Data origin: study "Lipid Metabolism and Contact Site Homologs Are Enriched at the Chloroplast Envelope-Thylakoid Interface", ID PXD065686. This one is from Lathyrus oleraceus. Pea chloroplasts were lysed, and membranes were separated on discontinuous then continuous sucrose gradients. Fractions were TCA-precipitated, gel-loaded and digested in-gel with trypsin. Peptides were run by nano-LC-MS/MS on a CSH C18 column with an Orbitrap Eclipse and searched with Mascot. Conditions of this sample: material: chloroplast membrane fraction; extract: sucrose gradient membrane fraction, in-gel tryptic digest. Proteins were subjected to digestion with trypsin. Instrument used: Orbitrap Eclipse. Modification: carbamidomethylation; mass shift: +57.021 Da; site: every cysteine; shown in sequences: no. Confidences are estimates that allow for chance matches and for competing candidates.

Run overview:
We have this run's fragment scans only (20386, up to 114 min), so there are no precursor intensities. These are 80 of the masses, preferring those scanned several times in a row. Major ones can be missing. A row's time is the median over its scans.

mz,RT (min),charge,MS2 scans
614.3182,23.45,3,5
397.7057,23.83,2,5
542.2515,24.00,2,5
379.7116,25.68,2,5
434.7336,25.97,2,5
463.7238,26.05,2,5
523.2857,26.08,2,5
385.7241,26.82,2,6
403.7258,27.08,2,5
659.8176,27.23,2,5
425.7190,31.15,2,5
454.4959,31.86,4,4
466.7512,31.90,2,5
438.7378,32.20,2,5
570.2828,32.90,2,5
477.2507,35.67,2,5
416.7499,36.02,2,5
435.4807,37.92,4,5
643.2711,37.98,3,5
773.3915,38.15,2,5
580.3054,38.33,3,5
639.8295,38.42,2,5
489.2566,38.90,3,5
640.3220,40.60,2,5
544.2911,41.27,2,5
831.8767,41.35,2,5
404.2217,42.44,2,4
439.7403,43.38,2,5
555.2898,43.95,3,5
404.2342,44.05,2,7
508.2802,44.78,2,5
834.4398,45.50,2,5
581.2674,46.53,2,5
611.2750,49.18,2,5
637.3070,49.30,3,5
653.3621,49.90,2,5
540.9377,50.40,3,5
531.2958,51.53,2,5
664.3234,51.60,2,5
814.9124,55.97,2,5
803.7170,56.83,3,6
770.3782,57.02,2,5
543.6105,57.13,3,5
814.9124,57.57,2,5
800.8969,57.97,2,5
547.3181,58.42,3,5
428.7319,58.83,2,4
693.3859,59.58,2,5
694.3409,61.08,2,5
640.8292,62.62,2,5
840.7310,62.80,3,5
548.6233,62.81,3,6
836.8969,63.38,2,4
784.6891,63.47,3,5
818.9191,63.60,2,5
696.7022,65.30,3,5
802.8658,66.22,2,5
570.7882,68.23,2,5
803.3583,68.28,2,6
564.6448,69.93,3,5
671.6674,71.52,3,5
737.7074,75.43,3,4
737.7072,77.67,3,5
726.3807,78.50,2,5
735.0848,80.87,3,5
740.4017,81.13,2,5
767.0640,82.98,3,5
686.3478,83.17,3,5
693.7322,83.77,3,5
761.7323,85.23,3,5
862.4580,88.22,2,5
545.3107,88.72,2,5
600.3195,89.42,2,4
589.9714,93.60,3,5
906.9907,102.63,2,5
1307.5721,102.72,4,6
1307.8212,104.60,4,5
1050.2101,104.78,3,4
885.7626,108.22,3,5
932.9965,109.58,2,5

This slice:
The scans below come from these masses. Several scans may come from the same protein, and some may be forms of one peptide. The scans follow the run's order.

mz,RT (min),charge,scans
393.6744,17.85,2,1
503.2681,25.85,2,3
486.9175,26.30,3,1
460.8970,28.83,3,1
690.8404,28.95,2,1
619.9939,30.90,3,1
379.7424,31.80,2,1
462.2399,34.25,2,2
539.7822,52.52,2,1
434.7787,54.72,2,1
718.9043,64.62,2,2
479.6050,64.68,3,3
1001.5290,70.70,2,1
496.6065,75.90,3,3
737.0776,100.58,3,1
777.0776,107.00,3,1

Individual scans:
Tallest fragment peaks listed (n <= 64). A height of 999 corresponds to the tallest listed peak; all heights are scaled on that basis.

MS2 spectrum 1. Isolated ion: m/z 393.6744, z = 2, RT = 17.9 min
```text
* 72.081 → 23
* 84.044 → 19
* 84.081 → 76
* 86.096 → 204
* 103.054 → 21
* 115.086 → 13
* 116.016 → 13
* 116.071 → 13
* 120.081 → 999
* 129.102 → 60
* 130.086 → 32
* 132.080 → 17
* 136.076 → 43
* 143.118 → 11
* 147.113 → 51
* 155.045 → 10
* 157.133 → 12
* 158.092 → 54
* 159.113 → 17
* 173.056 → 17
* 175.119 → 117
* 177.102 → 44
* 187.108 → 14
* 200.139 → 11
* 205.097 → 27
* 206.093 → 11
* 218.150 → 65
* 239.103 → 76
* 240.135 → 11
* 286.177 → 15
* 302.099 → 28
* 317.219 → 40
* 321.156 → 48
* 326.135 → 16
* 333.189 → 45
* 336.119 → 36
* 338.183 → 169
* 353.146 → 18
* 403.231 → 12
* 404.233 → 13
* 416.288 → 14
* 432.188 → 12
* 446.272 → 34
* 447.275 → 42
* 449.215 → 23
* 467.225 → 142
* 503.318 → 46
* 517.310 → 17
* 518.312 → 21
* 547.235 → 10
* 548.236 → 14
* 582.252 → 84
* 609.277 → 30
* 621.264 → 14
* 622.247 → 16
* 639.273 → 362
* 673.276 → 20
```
Fragment ions: none
Sequence: no confident match

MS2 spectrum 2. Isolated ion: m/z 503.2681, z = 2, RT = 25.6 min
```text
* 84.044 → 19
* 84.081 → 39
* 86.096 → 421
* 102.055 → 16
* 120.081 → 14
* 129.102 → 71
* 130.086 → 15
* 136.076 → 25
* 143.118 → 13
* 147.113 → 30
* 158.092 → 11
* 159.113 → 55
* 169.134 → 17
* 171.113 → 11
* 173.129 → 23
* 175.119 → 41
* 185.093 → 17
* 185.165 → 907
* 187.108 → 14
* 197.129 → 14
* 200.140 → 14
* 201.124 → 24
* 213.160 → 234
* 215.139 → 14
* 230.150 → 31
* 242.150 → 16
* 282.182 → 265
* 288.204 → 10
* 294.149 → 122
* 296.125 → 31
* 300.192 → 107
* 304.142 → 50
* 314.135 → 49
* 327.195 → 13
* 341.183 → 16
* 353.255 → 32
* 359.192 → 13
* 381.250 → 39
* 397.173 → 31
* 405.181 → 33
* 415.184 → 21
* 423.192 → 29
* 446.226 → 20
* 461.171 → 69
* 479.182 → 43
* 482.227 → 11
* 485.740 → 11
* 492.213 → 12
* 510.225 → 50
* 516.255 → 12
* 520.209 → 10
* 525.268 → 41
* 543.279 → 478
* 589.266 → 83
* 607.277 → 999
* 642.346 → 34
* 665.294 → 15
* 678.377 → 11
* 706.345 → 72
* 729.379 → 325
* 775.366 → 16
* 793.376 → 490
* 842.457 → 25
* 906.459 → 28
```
Fragment ions:
ion	m/z
y1	147.113
y2	294.149
y3	423.192
y4	510.225
y5	607.277
y5++	304.142
y6	706.345
y7	793.376
y8	906.459
b2	213.160
b3	300.192
y1-H2O	129.102
y1-NH3	130.086
y2-CH4SO	230.150
y3-CH4SO	359.192
y3-H2O	405.181
y4-CH4SO	446.226
y4-H2O	492.213
y5-CH4SO	543.279
y5-H2O	589.266
y6-CH4SO	642.346
y7-CH4SO	729.379
y7-H2O	775.366
b3-H2O	282.182
b4-H2O	381.250
a2	185.165
internal SV-CO	159.113
internal VP-CO	169.134
internal IS-CO	173.129
internal PS	185.093
internal SV	187.108
internal VP	197.129
internal IS	201.124
internal PSE-H2O	296.125
internal PSE	314.135
internal PSEM(+15.99)	461.171
E-H2O immonium	84.044
K-NH3 immonium	84.081
L/I immonium	86.096
E immonium	102.055
Sequence: VISVPSEM(+15.99)K (0.99)
Source protein: Enoyl reductase (ER) domain-containing protein (KIW84_043701, A0A9D4XEI3)

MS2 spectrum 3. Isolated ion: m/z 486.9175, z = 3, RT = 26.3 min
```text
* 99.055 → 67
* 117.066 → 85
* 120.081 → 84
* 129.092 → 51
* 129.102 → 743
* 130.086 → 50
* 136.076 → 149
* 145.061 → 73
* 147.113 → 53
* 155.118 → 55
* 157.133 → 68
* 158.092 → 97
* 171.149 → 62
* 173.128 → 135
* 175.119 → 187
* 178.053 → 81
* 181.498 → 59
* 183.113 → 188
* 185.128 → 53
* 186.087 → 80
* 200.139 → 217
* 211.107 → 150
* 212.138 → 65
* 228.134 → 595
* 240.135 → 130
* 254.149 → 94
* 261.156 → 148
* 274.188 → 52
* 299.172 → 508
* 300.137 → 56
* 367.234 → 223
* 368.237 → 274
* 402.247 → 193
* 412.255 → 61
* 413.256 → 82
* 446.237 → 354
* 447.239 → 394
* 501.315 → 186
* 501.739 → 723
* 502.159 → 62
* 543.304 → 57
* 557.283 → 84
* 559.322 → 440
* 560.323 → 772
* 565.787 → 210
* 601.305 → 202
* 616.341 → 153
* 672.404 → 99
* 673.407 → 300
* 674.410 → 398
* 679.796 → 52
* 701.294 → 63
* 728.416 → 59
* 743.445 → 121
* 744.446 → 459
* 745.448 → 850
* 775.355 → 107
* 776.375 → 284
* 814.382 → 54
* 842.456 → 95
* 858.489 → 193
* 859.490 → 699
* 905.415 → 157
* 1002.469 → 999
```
Fragment ions:
ion	m/z
y1	175.119
y2	274.188
y3	402.247
y4	501.315
y5	616.341
y6	776.375
y7	905.415
y8	1002.469
y8++	501.739
y9++	565.787
y10++	601.305
b2	145.061
y1-NH3	158.092
b3-H2O	240.135
a2	117.066
internal PECD	502.159
Sequence: GSLAKPECDVQVR (0.99)
Source protein: Translocation and assembly module TamB C-terminal domain-containing protein (KIW84_060839, A0A9D4W2I9)

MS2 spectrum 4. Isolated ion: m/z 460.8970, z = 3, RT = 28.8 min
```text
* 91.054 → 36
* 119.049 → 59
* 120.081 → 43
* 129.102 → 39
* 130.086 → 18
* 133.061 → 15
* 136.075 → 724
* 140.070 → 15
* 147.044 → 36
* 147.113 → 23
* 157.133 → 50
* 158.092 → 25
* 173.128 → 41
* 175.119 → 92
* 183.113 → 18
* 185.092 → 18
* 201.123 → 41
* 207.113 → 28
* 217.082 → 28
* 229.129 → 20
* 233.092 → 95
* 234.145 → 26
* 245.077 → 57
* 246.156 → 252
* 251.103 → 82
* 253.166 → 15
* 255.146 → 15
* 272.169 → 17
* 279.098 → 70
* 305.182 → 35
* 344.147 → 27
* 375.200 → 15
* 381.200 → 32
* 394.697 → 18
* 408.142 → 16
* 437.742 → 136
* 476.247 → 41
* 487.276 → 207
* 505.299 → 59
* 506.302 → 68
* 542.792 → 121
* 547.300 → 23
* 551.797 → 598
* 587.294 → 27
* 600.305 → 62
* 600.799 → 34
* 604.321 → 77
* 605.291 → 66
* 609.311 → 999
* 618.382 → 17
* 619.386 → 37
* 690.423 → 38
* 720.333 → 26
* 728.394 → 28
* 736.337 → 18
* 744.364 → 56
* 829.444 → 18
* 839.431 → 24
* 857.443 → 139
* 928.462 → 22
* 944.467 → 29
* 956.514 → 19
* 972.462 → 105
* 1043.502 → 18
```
Fragment ions:
ion	m/z
y1	175.119
y2	246.156
y3	375.200
y4	476.247
y5	605.291
y6++	381.200
y7++	437.742
y8++	487.276
y9++	551.797
y10++	609.311
b2	279.098
b3	408.142
y1-NH3	158.092
y2-NH3	229.129
y6-NH3	744.364
y7-NH3	857.443
y8-NH3	956.514
y9-H2O++	542.792
y10-H2O++	600.305
y10-NH3++	600.799
a2	251.103
internal DE-CO	217.082
internal DE	245.077
internal DEV	344.147
Y immonium	136.075
Sequence: YDEVLRETEAR (0.99)
Source protein: Protein RETICULATA, chloroplastic (KIW84_034296, A0A9D4Y2F9)

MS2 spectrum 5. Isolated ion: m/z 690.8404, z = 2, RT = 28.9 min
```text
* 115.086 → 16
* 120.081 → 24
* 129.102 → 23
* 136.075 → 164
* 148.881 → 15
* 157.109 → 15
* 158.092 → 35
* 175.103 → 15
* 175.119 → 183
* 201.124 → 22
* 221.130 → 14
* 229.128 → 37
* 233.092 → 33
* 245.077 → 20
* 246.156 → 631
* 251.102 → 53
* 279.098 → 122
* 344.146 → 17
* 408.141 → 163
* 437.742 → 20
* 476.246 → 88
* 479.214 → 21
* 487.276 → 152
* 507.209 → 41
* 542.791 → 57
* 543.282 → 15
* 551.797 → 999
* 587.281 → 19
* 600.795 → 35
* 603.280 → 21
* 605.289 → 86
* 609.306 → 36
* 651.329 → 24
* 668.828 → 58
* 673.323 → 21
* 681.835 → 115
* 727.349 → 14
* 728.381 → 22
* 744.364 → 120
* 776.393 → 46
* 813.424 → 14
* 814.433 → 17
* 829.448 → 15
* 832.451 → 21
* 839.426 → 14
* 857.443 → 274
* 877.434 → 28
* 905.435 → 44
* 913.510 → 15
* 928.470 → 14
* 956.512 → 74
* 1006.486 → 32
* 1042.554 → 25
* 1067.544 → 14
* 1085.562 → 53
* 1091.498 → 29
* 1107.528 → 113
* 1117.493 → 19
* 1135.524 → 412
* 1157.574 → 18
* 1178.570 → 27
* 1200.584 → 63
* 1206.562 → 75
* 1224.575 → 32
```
The same neutral mass as scan 4, in a different charge state and at about the same time. Recurring here: that scan's y1, y2, y4, y5, y7++, y8++, y9++ and y10++.
Fragment ions:
ion	m/z
y1	175.119
y2	246.156
y4	476.246
y5	605.289
y7++	437.742
y8++	487.276
y9++	551.797
y10++	609.306
b2	279.098
b3	408.141
b4	507.209
b6	776.393
b7	905.435
b8	1006.486
b9	1135.524
b10	1206.562
y1-H2O	157.109
y1-NH3	158.092
y2-NH3	229.128
y5-H2O	587.281
y6-NH3	744.364
y7-NH3	857.443
y8-NH3	956.512
y9-NH3	1085.562
y9-H2O++	542.791
y9-NH3++	543.282
y10-NH3	1200.584
y10-NH3++	600.795
a2	251.102
a4	479.214
a9	1107.528
a10	1178.570
p-H2O++	681.835
internal DE	245.077
internal DEV	344.146
Y immonium	136.075
Sequence: YDEVLRETEAR (0.99)
Source protein: Protein RETICULATA, chloroplastic (KIW84_034296, A0A9D4Y2F9)

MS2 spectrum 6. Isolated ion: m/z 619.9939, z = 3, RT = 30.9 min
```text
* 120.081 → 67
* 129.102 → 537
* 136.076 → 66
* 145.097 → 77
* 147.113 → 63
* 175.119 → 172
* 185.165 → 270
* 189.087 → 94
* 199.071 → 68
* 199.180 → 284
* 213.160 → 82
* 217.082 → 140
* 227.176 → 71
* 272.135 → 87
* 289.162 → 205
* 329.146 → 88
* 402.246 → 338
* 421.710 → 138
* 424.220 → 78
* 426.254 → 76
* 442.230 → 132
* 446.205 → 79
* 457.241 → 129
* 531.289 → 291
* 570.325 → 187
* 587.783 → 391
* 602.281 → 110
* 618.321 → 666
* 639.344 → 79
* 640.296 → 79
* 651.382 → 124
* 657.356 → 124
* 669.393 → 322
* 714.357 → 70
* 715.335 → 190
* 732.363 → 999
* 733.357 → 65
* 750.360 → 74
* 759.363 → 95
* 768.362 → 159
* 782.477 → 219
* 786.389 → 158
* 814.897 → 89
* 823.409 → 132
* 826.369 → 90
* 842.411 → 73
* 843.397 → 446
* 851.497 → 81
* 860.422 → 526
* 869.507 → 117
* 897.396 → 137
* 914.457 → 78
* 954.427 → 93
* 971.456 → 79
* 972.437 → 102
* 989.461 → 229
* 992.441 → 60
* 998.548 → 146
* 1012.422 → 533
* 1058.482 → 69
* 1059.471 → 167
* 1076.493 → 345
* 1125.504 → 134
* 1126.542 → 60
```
Fragment ions:
ion	m/z
y1	175.119
y2	289.162
y3	402.246
y4	531.289
y5	618.321
y6	732.363
y7	860.422
y8	989.461
y9	1076.493
y14++	759.363
y15++	823.409
b2	213.160
b7	669.393
b8	782.477
b9	869.507
b10	998.548
y2-NH3	272.135
y6-H2O	714.357
y6-NH3	715.335
y7-H2O	842.411
y7-NH3	843.397
y7-H2O++	421.710
y8-H2O	971.456
y8-NH3	972.437
y9-H2O	1058.482
y9-NH3	1059.471
y14-H2O++	750.360
y15-NH3++	814.897
b7-H2O	651.382
b9-H2O	851.497
b9-H2O++	426.254
a2	185.165
internal SE-CO	189.087
internal SE-H2O	199.071
internal SE	217.082
internal PSGS	329.146
internal PSGSI	442.230
Sequence: VLKPSGSISEQNSEINR (0.99)
Source protein: Translocation and assembly module TamB C-terminal domain-containing protein (KIW84_060839, A0A9D4W2I9)

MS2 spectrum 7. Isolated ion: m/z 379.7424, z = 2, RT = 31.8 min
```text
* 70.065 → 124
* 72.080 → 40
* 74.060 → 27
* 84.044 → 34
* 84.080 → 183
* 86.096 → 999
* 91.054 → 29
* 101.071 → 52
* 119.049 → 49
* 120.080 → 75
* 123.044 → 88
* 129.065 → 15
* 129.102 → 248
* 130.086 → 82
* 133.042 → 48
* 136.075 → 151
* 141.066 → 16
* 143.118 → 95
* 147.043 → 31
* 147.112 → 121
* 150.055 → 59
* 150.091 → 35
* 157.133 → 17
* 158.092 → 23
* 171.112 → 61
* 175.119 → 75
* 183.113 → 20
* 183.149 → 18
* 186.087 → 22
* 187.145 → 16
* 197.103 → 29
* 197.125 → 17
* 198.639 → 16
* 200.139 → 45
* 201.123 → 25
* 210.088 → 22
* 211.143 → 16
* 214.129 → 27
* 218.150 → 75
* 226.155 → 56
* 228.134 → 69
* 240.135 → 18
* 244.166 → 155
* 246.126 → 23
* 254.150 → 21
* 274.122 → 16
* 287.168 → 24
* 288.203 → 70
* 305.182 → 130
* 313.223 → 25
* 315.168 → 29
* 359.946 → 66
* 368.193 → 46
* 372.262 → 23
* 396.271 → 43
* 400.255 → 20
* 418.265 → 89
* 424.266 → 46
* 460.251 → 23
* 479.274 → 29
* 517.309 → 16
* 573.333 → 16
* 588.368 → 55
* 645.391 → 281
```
Fragment ions:
ion	m/z
y1	147.112
y2	218.150
y3	305.182
y4	418.265
y6	588.368
y7	645.391
b2	171.112
b3	228.134
y1-H2O	129.102
y1-NH3	130.086
y2-NH3	201.123
y3-H2O	287.168
y4-H2O	400.255
a2	143.118
a3	200.139
K-NH3 immonium	84.080
L/I immonium	86.096
Sequence: IGGILSAK (0.99)
Source protein: GTP-binding protein BRASSINAZOLE INSENSITIVE PALE GREEN 2 (KIW84_032561, A0A9D4XYV8)

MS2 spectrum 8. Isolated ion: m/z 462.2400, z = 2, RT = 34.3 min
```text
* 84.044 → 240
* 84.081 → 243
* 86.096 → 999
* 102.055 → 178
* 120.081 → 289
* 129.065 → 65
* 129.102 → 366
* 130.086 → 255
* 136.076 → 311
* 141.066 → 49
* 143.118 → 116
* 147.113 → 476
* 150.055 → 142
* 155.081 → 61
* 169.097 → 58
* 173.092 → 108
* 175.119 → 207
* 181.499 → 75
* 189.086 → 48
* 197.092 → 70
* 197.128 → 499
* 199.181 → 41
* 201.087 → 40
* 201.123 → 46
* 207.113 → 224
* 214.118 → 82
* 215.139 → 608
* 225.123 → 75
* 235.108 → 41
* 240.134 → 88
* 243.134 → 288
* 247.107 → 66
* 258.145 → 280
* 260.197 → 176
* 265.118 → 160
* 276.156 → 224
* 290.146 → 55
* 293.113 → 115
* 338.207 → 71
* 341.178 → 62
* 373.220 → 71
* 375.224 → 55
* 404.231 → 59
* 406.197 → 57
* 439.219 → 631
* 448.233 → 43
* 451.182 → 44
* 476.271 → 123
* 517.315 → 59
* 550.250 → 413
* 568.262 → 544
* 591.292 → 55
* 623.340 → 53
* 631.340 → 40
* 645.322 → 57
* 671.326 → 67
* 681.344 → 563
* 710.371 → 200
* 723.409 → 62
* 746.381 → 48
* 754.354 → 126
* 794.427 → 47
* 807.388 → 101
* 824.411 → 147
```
Fragment ions:
ion	m/z
y1	147.113
y2	276.156
y3	439.219
y4	568.262
y5	681.344
y5++	341.178
y6	794.427
b2	243.134
y1-H2O	129.102
y1-NH3	130.086
y2-H2O	258.145
y4-H2O	550.250
b2-H2O	225.123
b3-H2O	338.207
a1	102.055
a2	215.139
internal EY-CO	265.118
internal EY	293.113
internal LEY	406.197
E-H2O immonium	84.044
K-NH3 immonium	84.081
L/I immonium	86.096
Y immonium	136.076
Sequence: ELLEYEK (0.99)
Source protein: AAA+ ATPase domain-containing protein (KIW84_052307, A0A9D4WPM2)

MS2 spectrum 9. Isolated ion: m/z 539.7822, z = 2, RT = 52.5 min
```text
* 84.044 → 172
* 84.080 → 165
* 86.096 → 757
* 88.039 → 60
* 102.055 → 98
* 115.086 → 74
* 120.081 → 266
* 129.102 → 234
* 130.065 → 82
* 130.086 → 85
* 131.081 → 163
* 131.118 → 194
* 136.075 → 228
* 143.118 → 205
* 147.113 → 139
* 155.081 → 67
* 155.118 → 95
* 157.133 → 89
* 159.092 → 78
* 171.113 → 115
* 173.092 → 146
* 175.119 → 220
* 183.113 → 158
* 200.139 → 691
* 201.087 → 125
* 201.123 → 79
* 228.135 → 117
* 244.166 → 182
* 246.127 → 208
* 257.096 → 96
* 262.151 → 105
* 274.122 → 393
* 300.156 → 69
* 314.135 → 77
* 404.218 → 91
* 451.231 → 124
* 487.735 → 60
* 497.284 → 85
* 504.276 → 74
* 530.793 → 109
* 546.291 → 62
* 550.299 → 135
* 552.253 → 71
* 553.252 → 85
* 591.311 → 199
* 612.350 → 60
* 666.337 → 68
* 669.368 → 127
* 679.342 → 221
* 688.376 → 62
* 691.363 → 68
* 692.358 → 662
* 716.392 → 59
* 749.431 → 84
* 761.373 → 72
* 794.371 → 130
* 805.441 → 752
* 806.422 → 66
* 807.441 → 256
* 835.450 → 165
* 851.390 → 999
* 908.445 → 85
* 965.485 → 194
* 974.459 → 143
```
Fragment ions:
ion	m/z
y1	175.119
y2	262.151
y4	504.276
y5	591.311
y6	692.358
y7	805.441
b2	274.122
b6	688.376
a2	246.127
E-H2O immonium	84.044
L/I immonium	86.096
E immonium	102.055
Sequence: LCITSLESR (0.99)
Source protein: Translocation and assembly module TamB C-terminal domain-containing protein (KIW84_060839, A0A9D4W2I9)
Further peaks fit a co-eluting peptide: NLGDEVFER (2+, m/z 539.76): b2 228.135, y3 451.231, y4 550.299, y5 679.342, y6 794.371, y7 851.390

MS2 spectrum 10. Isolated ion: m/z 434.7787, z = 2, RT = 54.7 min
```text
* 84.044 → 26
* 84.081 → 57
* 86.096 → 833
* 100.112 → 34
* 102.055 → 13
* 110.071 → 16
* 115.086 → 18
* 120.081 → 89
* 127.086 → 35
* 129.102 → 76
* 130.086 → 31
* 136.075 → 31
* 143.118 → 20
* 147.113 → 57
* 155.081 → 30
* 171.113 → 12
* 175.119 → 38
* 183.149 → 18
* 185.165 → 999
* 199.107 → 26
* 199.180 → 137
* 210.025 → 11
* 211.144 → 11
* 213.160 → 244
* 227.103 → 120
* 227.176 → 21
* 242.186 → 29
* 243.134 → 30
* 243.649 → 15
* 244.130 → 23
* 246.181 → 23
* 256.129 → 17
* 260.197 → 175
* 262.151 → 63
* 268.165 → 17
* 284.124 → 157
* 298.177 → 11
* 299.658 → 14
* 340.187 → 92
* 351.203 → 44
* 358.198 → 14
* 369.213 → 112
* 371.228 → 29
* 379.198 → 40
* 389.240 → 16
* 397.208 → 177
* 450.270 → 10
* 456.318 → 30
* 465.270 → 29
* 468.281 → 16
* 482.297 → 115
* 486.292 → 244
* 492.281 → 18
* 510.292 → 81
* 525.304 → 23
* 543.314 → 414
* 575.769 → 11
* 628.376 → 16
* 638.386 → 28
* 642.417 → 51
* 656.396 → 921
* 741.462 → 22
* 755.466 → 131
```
Fragment ions:
ion	m/z
y1	147.113
y2	260.197
y3	389.240
y4	486.292
y4++	243.649
y5	543.314
y6	656.396
y7	755.466
b2	213.160
y1-H2O	129.102
y1-NH3	130.086
y2-H2O	242.186
y3-H2O	371.228
y4-H2O	468.281
y5-H2O	525.304
y6-H2O	638.386
a2	185.165
internal GP-CO	127.086
internal LG-CO	143.118
internal GP	155.081
internal LG	171.113
internal PE-CO	199.107
internal PE	227.103
internal EL	243.134
internal LGP	268.165
internal GPE	284.124
internal PEL	340.187
internal LGPE	397.208
E-H2O immonium	84.044
K-NH3 immonium	84.081
L/I immonium	86.096
E immonium	102.055
Sequence: LVLGPELK (0.99)
Source protein: Translocation and assembly module TamB C-terminal domain-containing protein (KIW84_060839, A0A9D4W2I9)

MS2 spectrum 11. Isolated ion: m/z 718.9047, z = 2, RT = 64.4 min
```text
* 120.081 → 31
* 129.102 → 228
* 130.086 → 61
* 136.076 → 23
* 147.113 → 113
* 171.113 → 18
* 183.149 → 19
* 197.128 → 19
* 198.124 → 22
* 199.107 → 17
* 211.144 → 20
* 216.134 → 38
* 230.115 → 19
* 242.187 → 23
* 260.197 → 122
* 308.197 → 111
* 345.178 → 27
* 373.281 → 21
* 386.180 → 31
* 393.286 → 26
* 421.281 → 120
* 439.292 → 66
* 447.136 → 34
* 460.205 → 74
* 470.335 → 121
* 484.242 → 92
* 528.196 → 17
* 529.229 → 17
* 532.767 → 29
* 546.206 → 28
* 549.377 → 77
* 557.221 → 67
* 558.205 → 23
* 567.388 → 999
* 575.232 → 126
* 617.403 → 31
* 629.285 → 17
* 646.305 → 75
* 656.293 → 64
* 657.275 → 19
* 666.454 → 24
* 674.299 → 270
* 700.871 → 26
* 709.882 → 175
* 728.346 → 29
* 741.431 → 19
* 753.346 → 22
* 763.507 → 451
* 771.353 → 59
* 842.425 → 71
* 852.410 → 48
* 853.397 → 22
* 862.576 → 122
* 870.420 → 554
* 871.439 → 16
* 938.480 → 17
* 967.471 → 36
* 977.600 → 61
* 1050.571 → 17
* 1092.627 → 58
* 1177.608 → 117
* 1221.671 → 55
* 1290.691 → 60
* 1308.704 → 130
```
Fragment ions:
ion	m/z
y1	147.113
y2	260.197
y3	373.281
y4	470.335
y5	567.388
y6	666.454
y7	763.507
y8	862.576
y9	977.600
y10	1092.627
y11	1221.671
y12	1308.704
b2	216.134
b3	345.178
b4	460.205
b5	575.232
b6	674.299
b7	771.353
b7++	386.180
b8	870.420
b9	967.471
b9++	484.242
b10++	532.767
b11	1177.608
b12	1290.691
y1-H2O	129.102
y1-NH3	130.086
y2-H2O	242.187
b2-H2O	198.124
b2-NH3	199.107
b5-H2O	557.221
b5-NH3	558.205
b6-H2O	656.293
b6-NH3	657.275
b7-H2O	753.346
b8-H2O	852.410
b8-NH3	853.397
a6	646.305
a8	842.425
internal PL-CO	183.149
internal VP	197.128
internal PL	211.144
internal PPL	308.197
internal PPLL	421.281
internal SEDD	447.136
internal PVPPLL	617.403
Sequence: KSEDDVPVPPLLK (0.99)
Source protein: Protein RETICULATA, chloroplastic (KIW84_034296, A0A9D4Y2F9)

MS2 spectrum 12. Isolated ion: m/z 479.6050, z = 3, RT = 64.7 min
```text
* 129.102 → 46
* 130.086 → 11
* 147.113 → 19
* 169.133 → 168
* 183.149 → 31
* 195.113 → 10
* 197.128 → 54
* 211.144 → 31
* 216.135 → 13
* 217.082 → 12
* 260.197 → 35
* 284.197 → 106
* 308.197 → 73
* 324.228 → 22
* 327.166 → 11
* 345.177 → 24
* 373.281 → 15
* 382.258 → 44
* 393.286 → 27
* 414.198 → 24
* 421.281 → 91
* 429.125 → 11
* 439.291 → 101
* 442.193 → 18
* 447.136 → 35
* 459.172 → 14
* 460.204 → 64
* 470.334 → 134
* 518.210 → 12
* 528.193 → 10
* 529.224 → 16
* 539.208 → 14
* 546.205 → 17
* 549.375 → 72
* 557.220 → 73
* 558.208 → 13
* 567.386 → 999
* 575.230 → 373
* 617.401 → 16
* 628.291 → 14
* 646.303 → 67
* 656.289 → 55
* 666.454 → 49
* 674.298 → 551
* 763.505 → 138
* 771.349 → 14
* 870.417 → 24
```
Same neutral mass as scan 11, at another charge and at about the same time. Recurring here: scan 11's b8, y1, y2, y3, y4, y5, y6 and y7.
Fragment ions:
ion	m/z
y1	147.113
y2	260.197
y3	373.281
y4	470.334
y5	567.386
y5++	284.197
y6	666.454
y7	763.505
y7++	382.258
b2	216.135
b3	345.177
b4	460.204
b5	575.230
b6	674.298
b7	771.349
b8	870.417
y1-H2O	129.102
y1-NH3	130.086
b3-H2O	327.166
b4-H2O	442.193
b5-H2O	557.220
b5-NH3	558.208
b6-H2O	656.289
a6	646.303
internal VP-CO	169.133
internal PL-CO	183.149
internal PP	195.113
internal VP	197.128
internal PL	211.144
internal SE	217.082
internal PPL	308.197
internal PLL	324.228
internal PPLL	421.281
internal SEDD	447.136
internal EDDV	459.172
internal PVPPLL	617.401
Sequence: KSEDDVPVPPLLK (0.99)
Source protein: Protein RETICULATA, chloroplastic (KIW84_034296, A0A9D4Y2F9)

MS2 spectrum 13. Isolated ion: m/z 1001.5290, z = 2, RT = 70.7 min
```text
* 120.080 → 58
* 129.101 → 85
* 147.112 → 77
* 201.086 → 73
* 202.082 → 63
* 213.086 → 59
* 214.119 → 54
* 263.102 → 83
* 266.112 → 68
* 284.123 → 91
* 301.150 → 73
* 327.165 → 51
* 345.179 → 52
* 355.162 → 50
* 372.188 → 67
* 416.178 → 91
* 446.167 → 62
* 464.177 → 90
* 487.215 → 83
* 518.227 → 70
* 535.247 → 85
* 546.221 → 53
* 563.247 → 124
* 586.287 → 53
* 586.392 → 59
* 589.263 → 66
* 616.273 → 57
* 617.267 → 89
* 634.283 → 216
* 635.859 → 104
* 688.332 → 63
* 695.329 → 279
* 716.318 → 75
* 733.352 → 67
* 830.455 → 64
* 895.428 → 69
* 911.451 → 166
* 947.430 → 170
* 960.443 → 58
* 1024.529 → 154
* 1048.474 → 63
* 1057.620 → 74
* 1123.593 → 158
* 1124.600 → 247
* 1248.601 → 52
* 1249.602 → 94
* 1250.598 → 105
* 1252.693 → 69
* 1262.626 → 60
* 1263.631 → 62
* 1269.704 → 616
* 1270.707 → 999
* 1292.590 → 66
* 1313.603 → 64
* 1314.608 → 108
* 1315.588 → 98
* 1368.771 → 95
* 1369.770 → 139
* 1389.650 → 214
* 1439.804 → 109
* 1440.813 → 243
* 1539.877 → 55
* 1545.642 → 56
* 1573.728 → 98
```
Fragment ions:
ion	m/z
y1	147.112
y5	586.392
y7	830.455
y9	1057.620
y11	1269.704
y12	1368.771
y13	1439.804
b2	263.102
b4	464.177
b5	563.247
b6	634.283
b7	733.352
y1-H2O	129.101
b4-H2O	446.167
b5-NH3	546.221
b6-H2O	616.273
b7-NH3	716.318
a5	535.247
internal SNV	301.150
internal SNVA	372.188
internal DSNV	416.178
F immonium	120.080
y12 iso1	1369.770
Sequence: FDSNVAVPDVKEDQVLVK (0.99)
Source protein: Enoyl reductase (ER) domain-containing protein (KIW84_043701, A0A9D4XEI3)

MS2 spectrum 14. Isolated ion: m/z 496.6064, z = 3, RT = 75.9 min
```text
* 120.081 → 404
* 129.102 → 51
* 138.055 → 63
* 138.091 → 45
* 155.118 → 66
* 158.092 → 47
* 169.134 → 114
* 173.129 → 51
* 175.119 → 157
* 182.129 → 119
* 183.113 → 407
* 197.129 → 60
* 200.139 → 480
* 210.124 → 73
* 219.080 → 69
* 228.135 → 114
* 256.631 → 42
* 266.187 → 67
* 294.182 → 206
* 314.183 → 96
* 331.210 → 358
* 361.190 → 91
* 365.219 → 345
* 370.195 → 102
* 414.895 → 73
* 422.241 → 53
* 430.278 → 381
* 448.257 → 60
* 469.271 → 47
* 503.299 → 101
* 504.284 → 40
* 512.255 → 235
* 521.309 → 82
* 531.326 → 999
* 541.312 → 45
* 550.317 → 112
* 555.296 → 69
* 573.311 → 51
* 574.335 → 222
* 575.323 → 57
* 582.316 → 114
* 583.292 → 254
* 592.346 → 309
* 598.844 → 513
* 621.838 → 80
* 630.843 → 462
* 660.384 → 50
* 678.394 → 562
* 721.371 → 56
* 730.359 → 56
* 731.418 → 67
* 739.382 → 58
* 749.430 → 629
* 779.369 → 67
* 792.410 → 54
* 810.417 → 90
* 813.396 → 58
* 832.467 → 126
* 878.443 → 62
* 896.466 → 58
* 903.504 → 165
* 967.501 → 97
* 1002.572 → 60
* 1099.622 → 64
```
Fragment ions:
ion	m/z
y1	175.119
y3	331.210
y4	430.278
y5	531.326
y6	678.394
y7	749.430
y8	896.466
y9	967.501
y11++	582.316
y12++	630.843
b2	228.135
b4	422.241
b5	521.309
b6	592.346
b7	739.382
b8	810.417
y1-NH3	158.092
y3-NH3	314.183
y6-H2O	660.384
y7-H2O	731.418
y8-CH4SO	832.467
y9-CH4SO	903.504
y10-CH4SO	1002.572
y11-CH4SO	1099.622
y11-CH4SO++	550.317
y11-H2O++	573.311
y12-CH4SO++	598.844
y12-H2O++	621.838
b2-H2O	210.124
b5-H2O	503.299
b5-NH3	504.284
b6-H2O	574.335
b6-NH3	575.323
b7-H2O	721.371
b8-H2O	792.410
a2	200.139
internal VP-CO	169.134
internal VP	197.129
internal AM(+15.99)	219.080
internal VPP	294.182
internal PPVA	365.219
internal PPVAM(+15.99)	512.255
internal PPVAM(+15.99)A	583.292
F immonium	120.081
Sequence: QVPPVAM(+15.99)AFTVGVR (0.99)
Source protein: Protein RETICULATA, chloroplastic (KIW84_034296, A0A9D4Y2F9)

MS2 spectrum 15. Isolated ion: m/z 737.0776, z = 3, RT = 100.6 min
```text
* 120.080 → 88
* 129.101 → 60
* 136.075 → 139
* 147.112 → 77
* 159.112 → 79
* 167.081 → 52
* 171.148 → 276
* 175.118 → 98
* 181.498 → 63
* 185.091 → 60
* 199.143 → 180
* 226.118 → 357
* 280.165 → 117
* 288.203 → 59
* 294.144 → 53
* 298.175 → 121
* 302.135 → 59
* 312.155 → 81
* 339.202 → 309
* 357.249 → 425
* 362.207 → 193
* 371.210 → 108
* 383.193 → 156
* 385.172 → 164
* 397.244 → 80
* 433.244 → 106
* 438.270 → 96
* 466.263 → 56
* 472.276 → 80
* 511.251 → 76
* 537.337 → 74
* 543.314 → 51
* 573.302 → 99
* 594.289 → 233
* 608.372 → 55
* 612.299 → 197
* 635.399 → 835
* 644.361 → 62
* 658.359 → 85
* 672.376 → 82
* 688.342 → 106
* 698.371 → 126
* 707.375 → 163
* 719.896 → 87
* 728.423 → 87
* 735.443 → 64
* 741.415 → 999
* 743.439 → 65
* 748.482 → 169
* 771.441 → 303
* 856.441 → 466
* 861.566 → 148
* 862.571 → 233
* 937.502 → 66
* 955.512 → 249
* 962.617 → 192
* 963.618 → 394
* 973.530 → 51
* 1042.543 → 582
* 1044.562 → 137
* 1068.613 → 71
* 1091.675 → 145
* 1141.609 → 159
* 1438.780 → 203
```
Fragment ions:
ion	m/z
y1	147.112
y3	357.249
y4	472.276
y5	543.314
y6	644.361
y7	741.415
y7++	371.210
y8	856.441
y10	1042.543
y11	1141.609
y14	1438.780
y14++	719.896
b2	199.143
b3	362.207
b4	433.244
b6	658.359
b7	771.441
b10	1068.613
y1-H2O	129.101
a2	171.148
internal PS-H2O	167.081
internal PS	185.091
internal PQ	226.118
internal IPS-H2O	280.165
internal IPS	298.175
internal SVD	302.135
internal VDP	312.155
internal PQI	339.202
internal DPTA	385.172
internal PSLV	397.244
Y immonium	136.075
Sequence: VVYAPQIPSLVSVDPTADPLK (0.99)
Source protein: Translocation and assembly module TamB C-terminal domain-containing protein (KIW84_060839, A0A9D4W2I9)

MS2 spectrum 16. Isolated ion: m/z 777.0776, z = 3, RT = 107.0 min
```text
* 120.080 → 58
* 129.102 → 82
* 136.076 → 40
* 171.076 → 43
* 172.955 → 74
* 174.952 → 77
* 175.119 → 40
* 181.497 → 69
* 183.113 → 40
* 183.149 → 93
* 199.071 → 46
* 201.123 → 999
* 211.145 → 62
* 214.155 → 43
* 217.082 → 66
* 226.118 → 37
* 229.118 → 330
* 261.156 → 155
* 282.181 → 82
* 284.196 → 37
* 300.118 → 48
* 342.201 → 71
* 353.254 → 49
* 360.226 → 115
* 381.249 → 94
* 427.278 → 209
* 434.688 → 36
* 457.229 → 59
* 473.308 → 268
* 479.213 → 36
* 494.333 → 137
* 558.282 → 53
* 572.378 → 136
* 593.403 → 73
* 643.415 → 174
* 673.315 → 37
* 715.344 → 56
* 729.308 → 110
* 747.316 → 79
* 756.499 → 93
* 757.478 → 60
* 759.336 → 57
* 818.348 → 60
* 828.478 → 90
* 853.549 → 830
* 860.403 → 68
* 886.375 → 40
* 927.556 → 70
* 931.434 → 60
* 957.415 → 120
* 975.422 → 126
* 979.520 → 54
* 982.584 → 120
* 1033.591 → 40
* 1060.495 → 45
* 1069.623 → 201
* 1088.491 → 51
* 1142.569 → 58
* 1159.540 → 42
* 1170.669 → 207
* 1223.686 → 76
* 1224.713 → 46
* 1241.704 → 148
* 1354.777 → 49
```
Fragment ions:
ion	m/z
y2	261.156
y3	360.226
y4	473.308
y5	572.378
y6	643.415
y7	756.499
y8	853.549
y8++	427.278
y9	982.584
y10	1069.623
y11	1170.669
y12	1241.704
y13	1354.777
b2	229.118
b3	342.201
b4	457.229
b5	558.282
b6	673.315
b10	975.422
b11	1088.491
b12	1159.540
y1-H2O	129.102
y12-H2O	1223.686
b9-H2O	886.375
b10-H2O	957.415
a2	201.123
internal PL-CO	183.149
internal DT-H2O	199.071
internal PL	211.145
internal DT	217.082
internal PLA	282.181
internal LAV	284.196
internal PLAV	381.249
internal PLAVL	494.333
internal PLAVLV	593.403
Sequence: DILDTDGSSALATSEPLAVLVNK (0.99)
Source protein: C-terminal processing peptidase (KIW84_063777, A0A9D4WAY5)

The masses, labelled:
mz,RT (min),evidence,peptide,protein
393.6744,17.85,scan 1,no label,-
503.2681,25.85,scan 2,VISVPSEM(+15.99)K,Enoyl reductase (ER) domain-containing protein (A0A9D4XEI3)
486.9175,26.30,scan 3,GSLAKPECDVQVR,Translocation and assembly module TamB C-terminal domain-containing protein (A0A9D4W2I9)
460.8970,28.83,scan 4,YDEVLRETEAR,"Protein RETICULATA, chloroplastic (A0A9D4Y2F9)"
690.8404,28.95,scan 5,YDEVLRETEAR,"Protein RETICULATA, chloroplastic (A0A9D4Y2F9)"
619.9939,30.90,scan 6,VLKPSGSISEQNSEINR,Translocation and assembly module TamB C-terminal domain-containing protein (A0A9D4W2I9)
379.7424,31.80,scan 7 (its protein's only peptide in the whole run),IGGILSAK,GTP-binding protein BRASSINAZOLE INSENSITIVE PALE GREEN 2 (A0A9D4XYV8) (rests on one peptide)
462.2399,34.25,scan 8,ELLEYEK,AAA+ ATPase domain-containing protein (A0A9D4WPM2)
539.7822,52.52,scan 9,LCITSLESR,Translocation and assembly module TamB C-terminal domain-containing protein (A0A9D4W2I9)
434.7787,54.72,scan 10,LVLGPELK,Translocation and assembly module TamB C-terminal domain-containing protein (A0A9D4W2I9)
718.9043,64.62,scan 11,KSEDDVPVPPLLK,"Protein RETICULATA, chloroplastic (A0A9D4Y2F9)"
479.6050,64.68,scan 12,KSEDDVPVPPLLK,"Protein RETICULATA, chloroplastic (A0A9D4Y2F9)"
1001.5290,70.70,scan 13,FDSNVAVPDVKEDQVLVK,Enoyl reductase (ER) domain-containing protein (A0A9D4XEI3)
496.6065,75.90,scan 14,QVPPVAM(+15.99)AFTVGVR,"Protein RETICULATA, chloroplastic (A0A9D4Y2F9)"
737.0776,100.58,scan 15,VVYAPQIPSLVSVDPTADPLK,Translocation and assembly module TamB C-terminal domain-containing protein (A0A9D4W2I9)
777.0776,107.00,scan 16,DILDTDGSSALATSEPLAVLVNK,C-terminal processing peptidase (A0A9D4WAY5)

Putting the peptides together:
- Scans 2 and 13: 2 peptides of Enoyl reductase (ER) domain-containing protein (KIW84_043701, A0A9D4XEI3). These scans cover residues 73-81 and 96-113 of its 388 residues.
- Scans 3, 6, 9, 10 and 15: 5 peptides of Translocation and assembly module TamB C-terminal domain-containing protein (KIW84_060839, A0A9D4W2I9). These scans cover residues 1104-1120, 1548-1560, 1758-1766, 1923-1930 and 2089-2109 of its 2178 residues.
- Scans 4, 5, 11, 12 and 14: 3 peptides of Protein RETICULATA, chloroplastic (KIW84_034296, A0A9D4Y2F9). These scans cover residues 166-176, 366-378 and 413-426 of its 447 residues.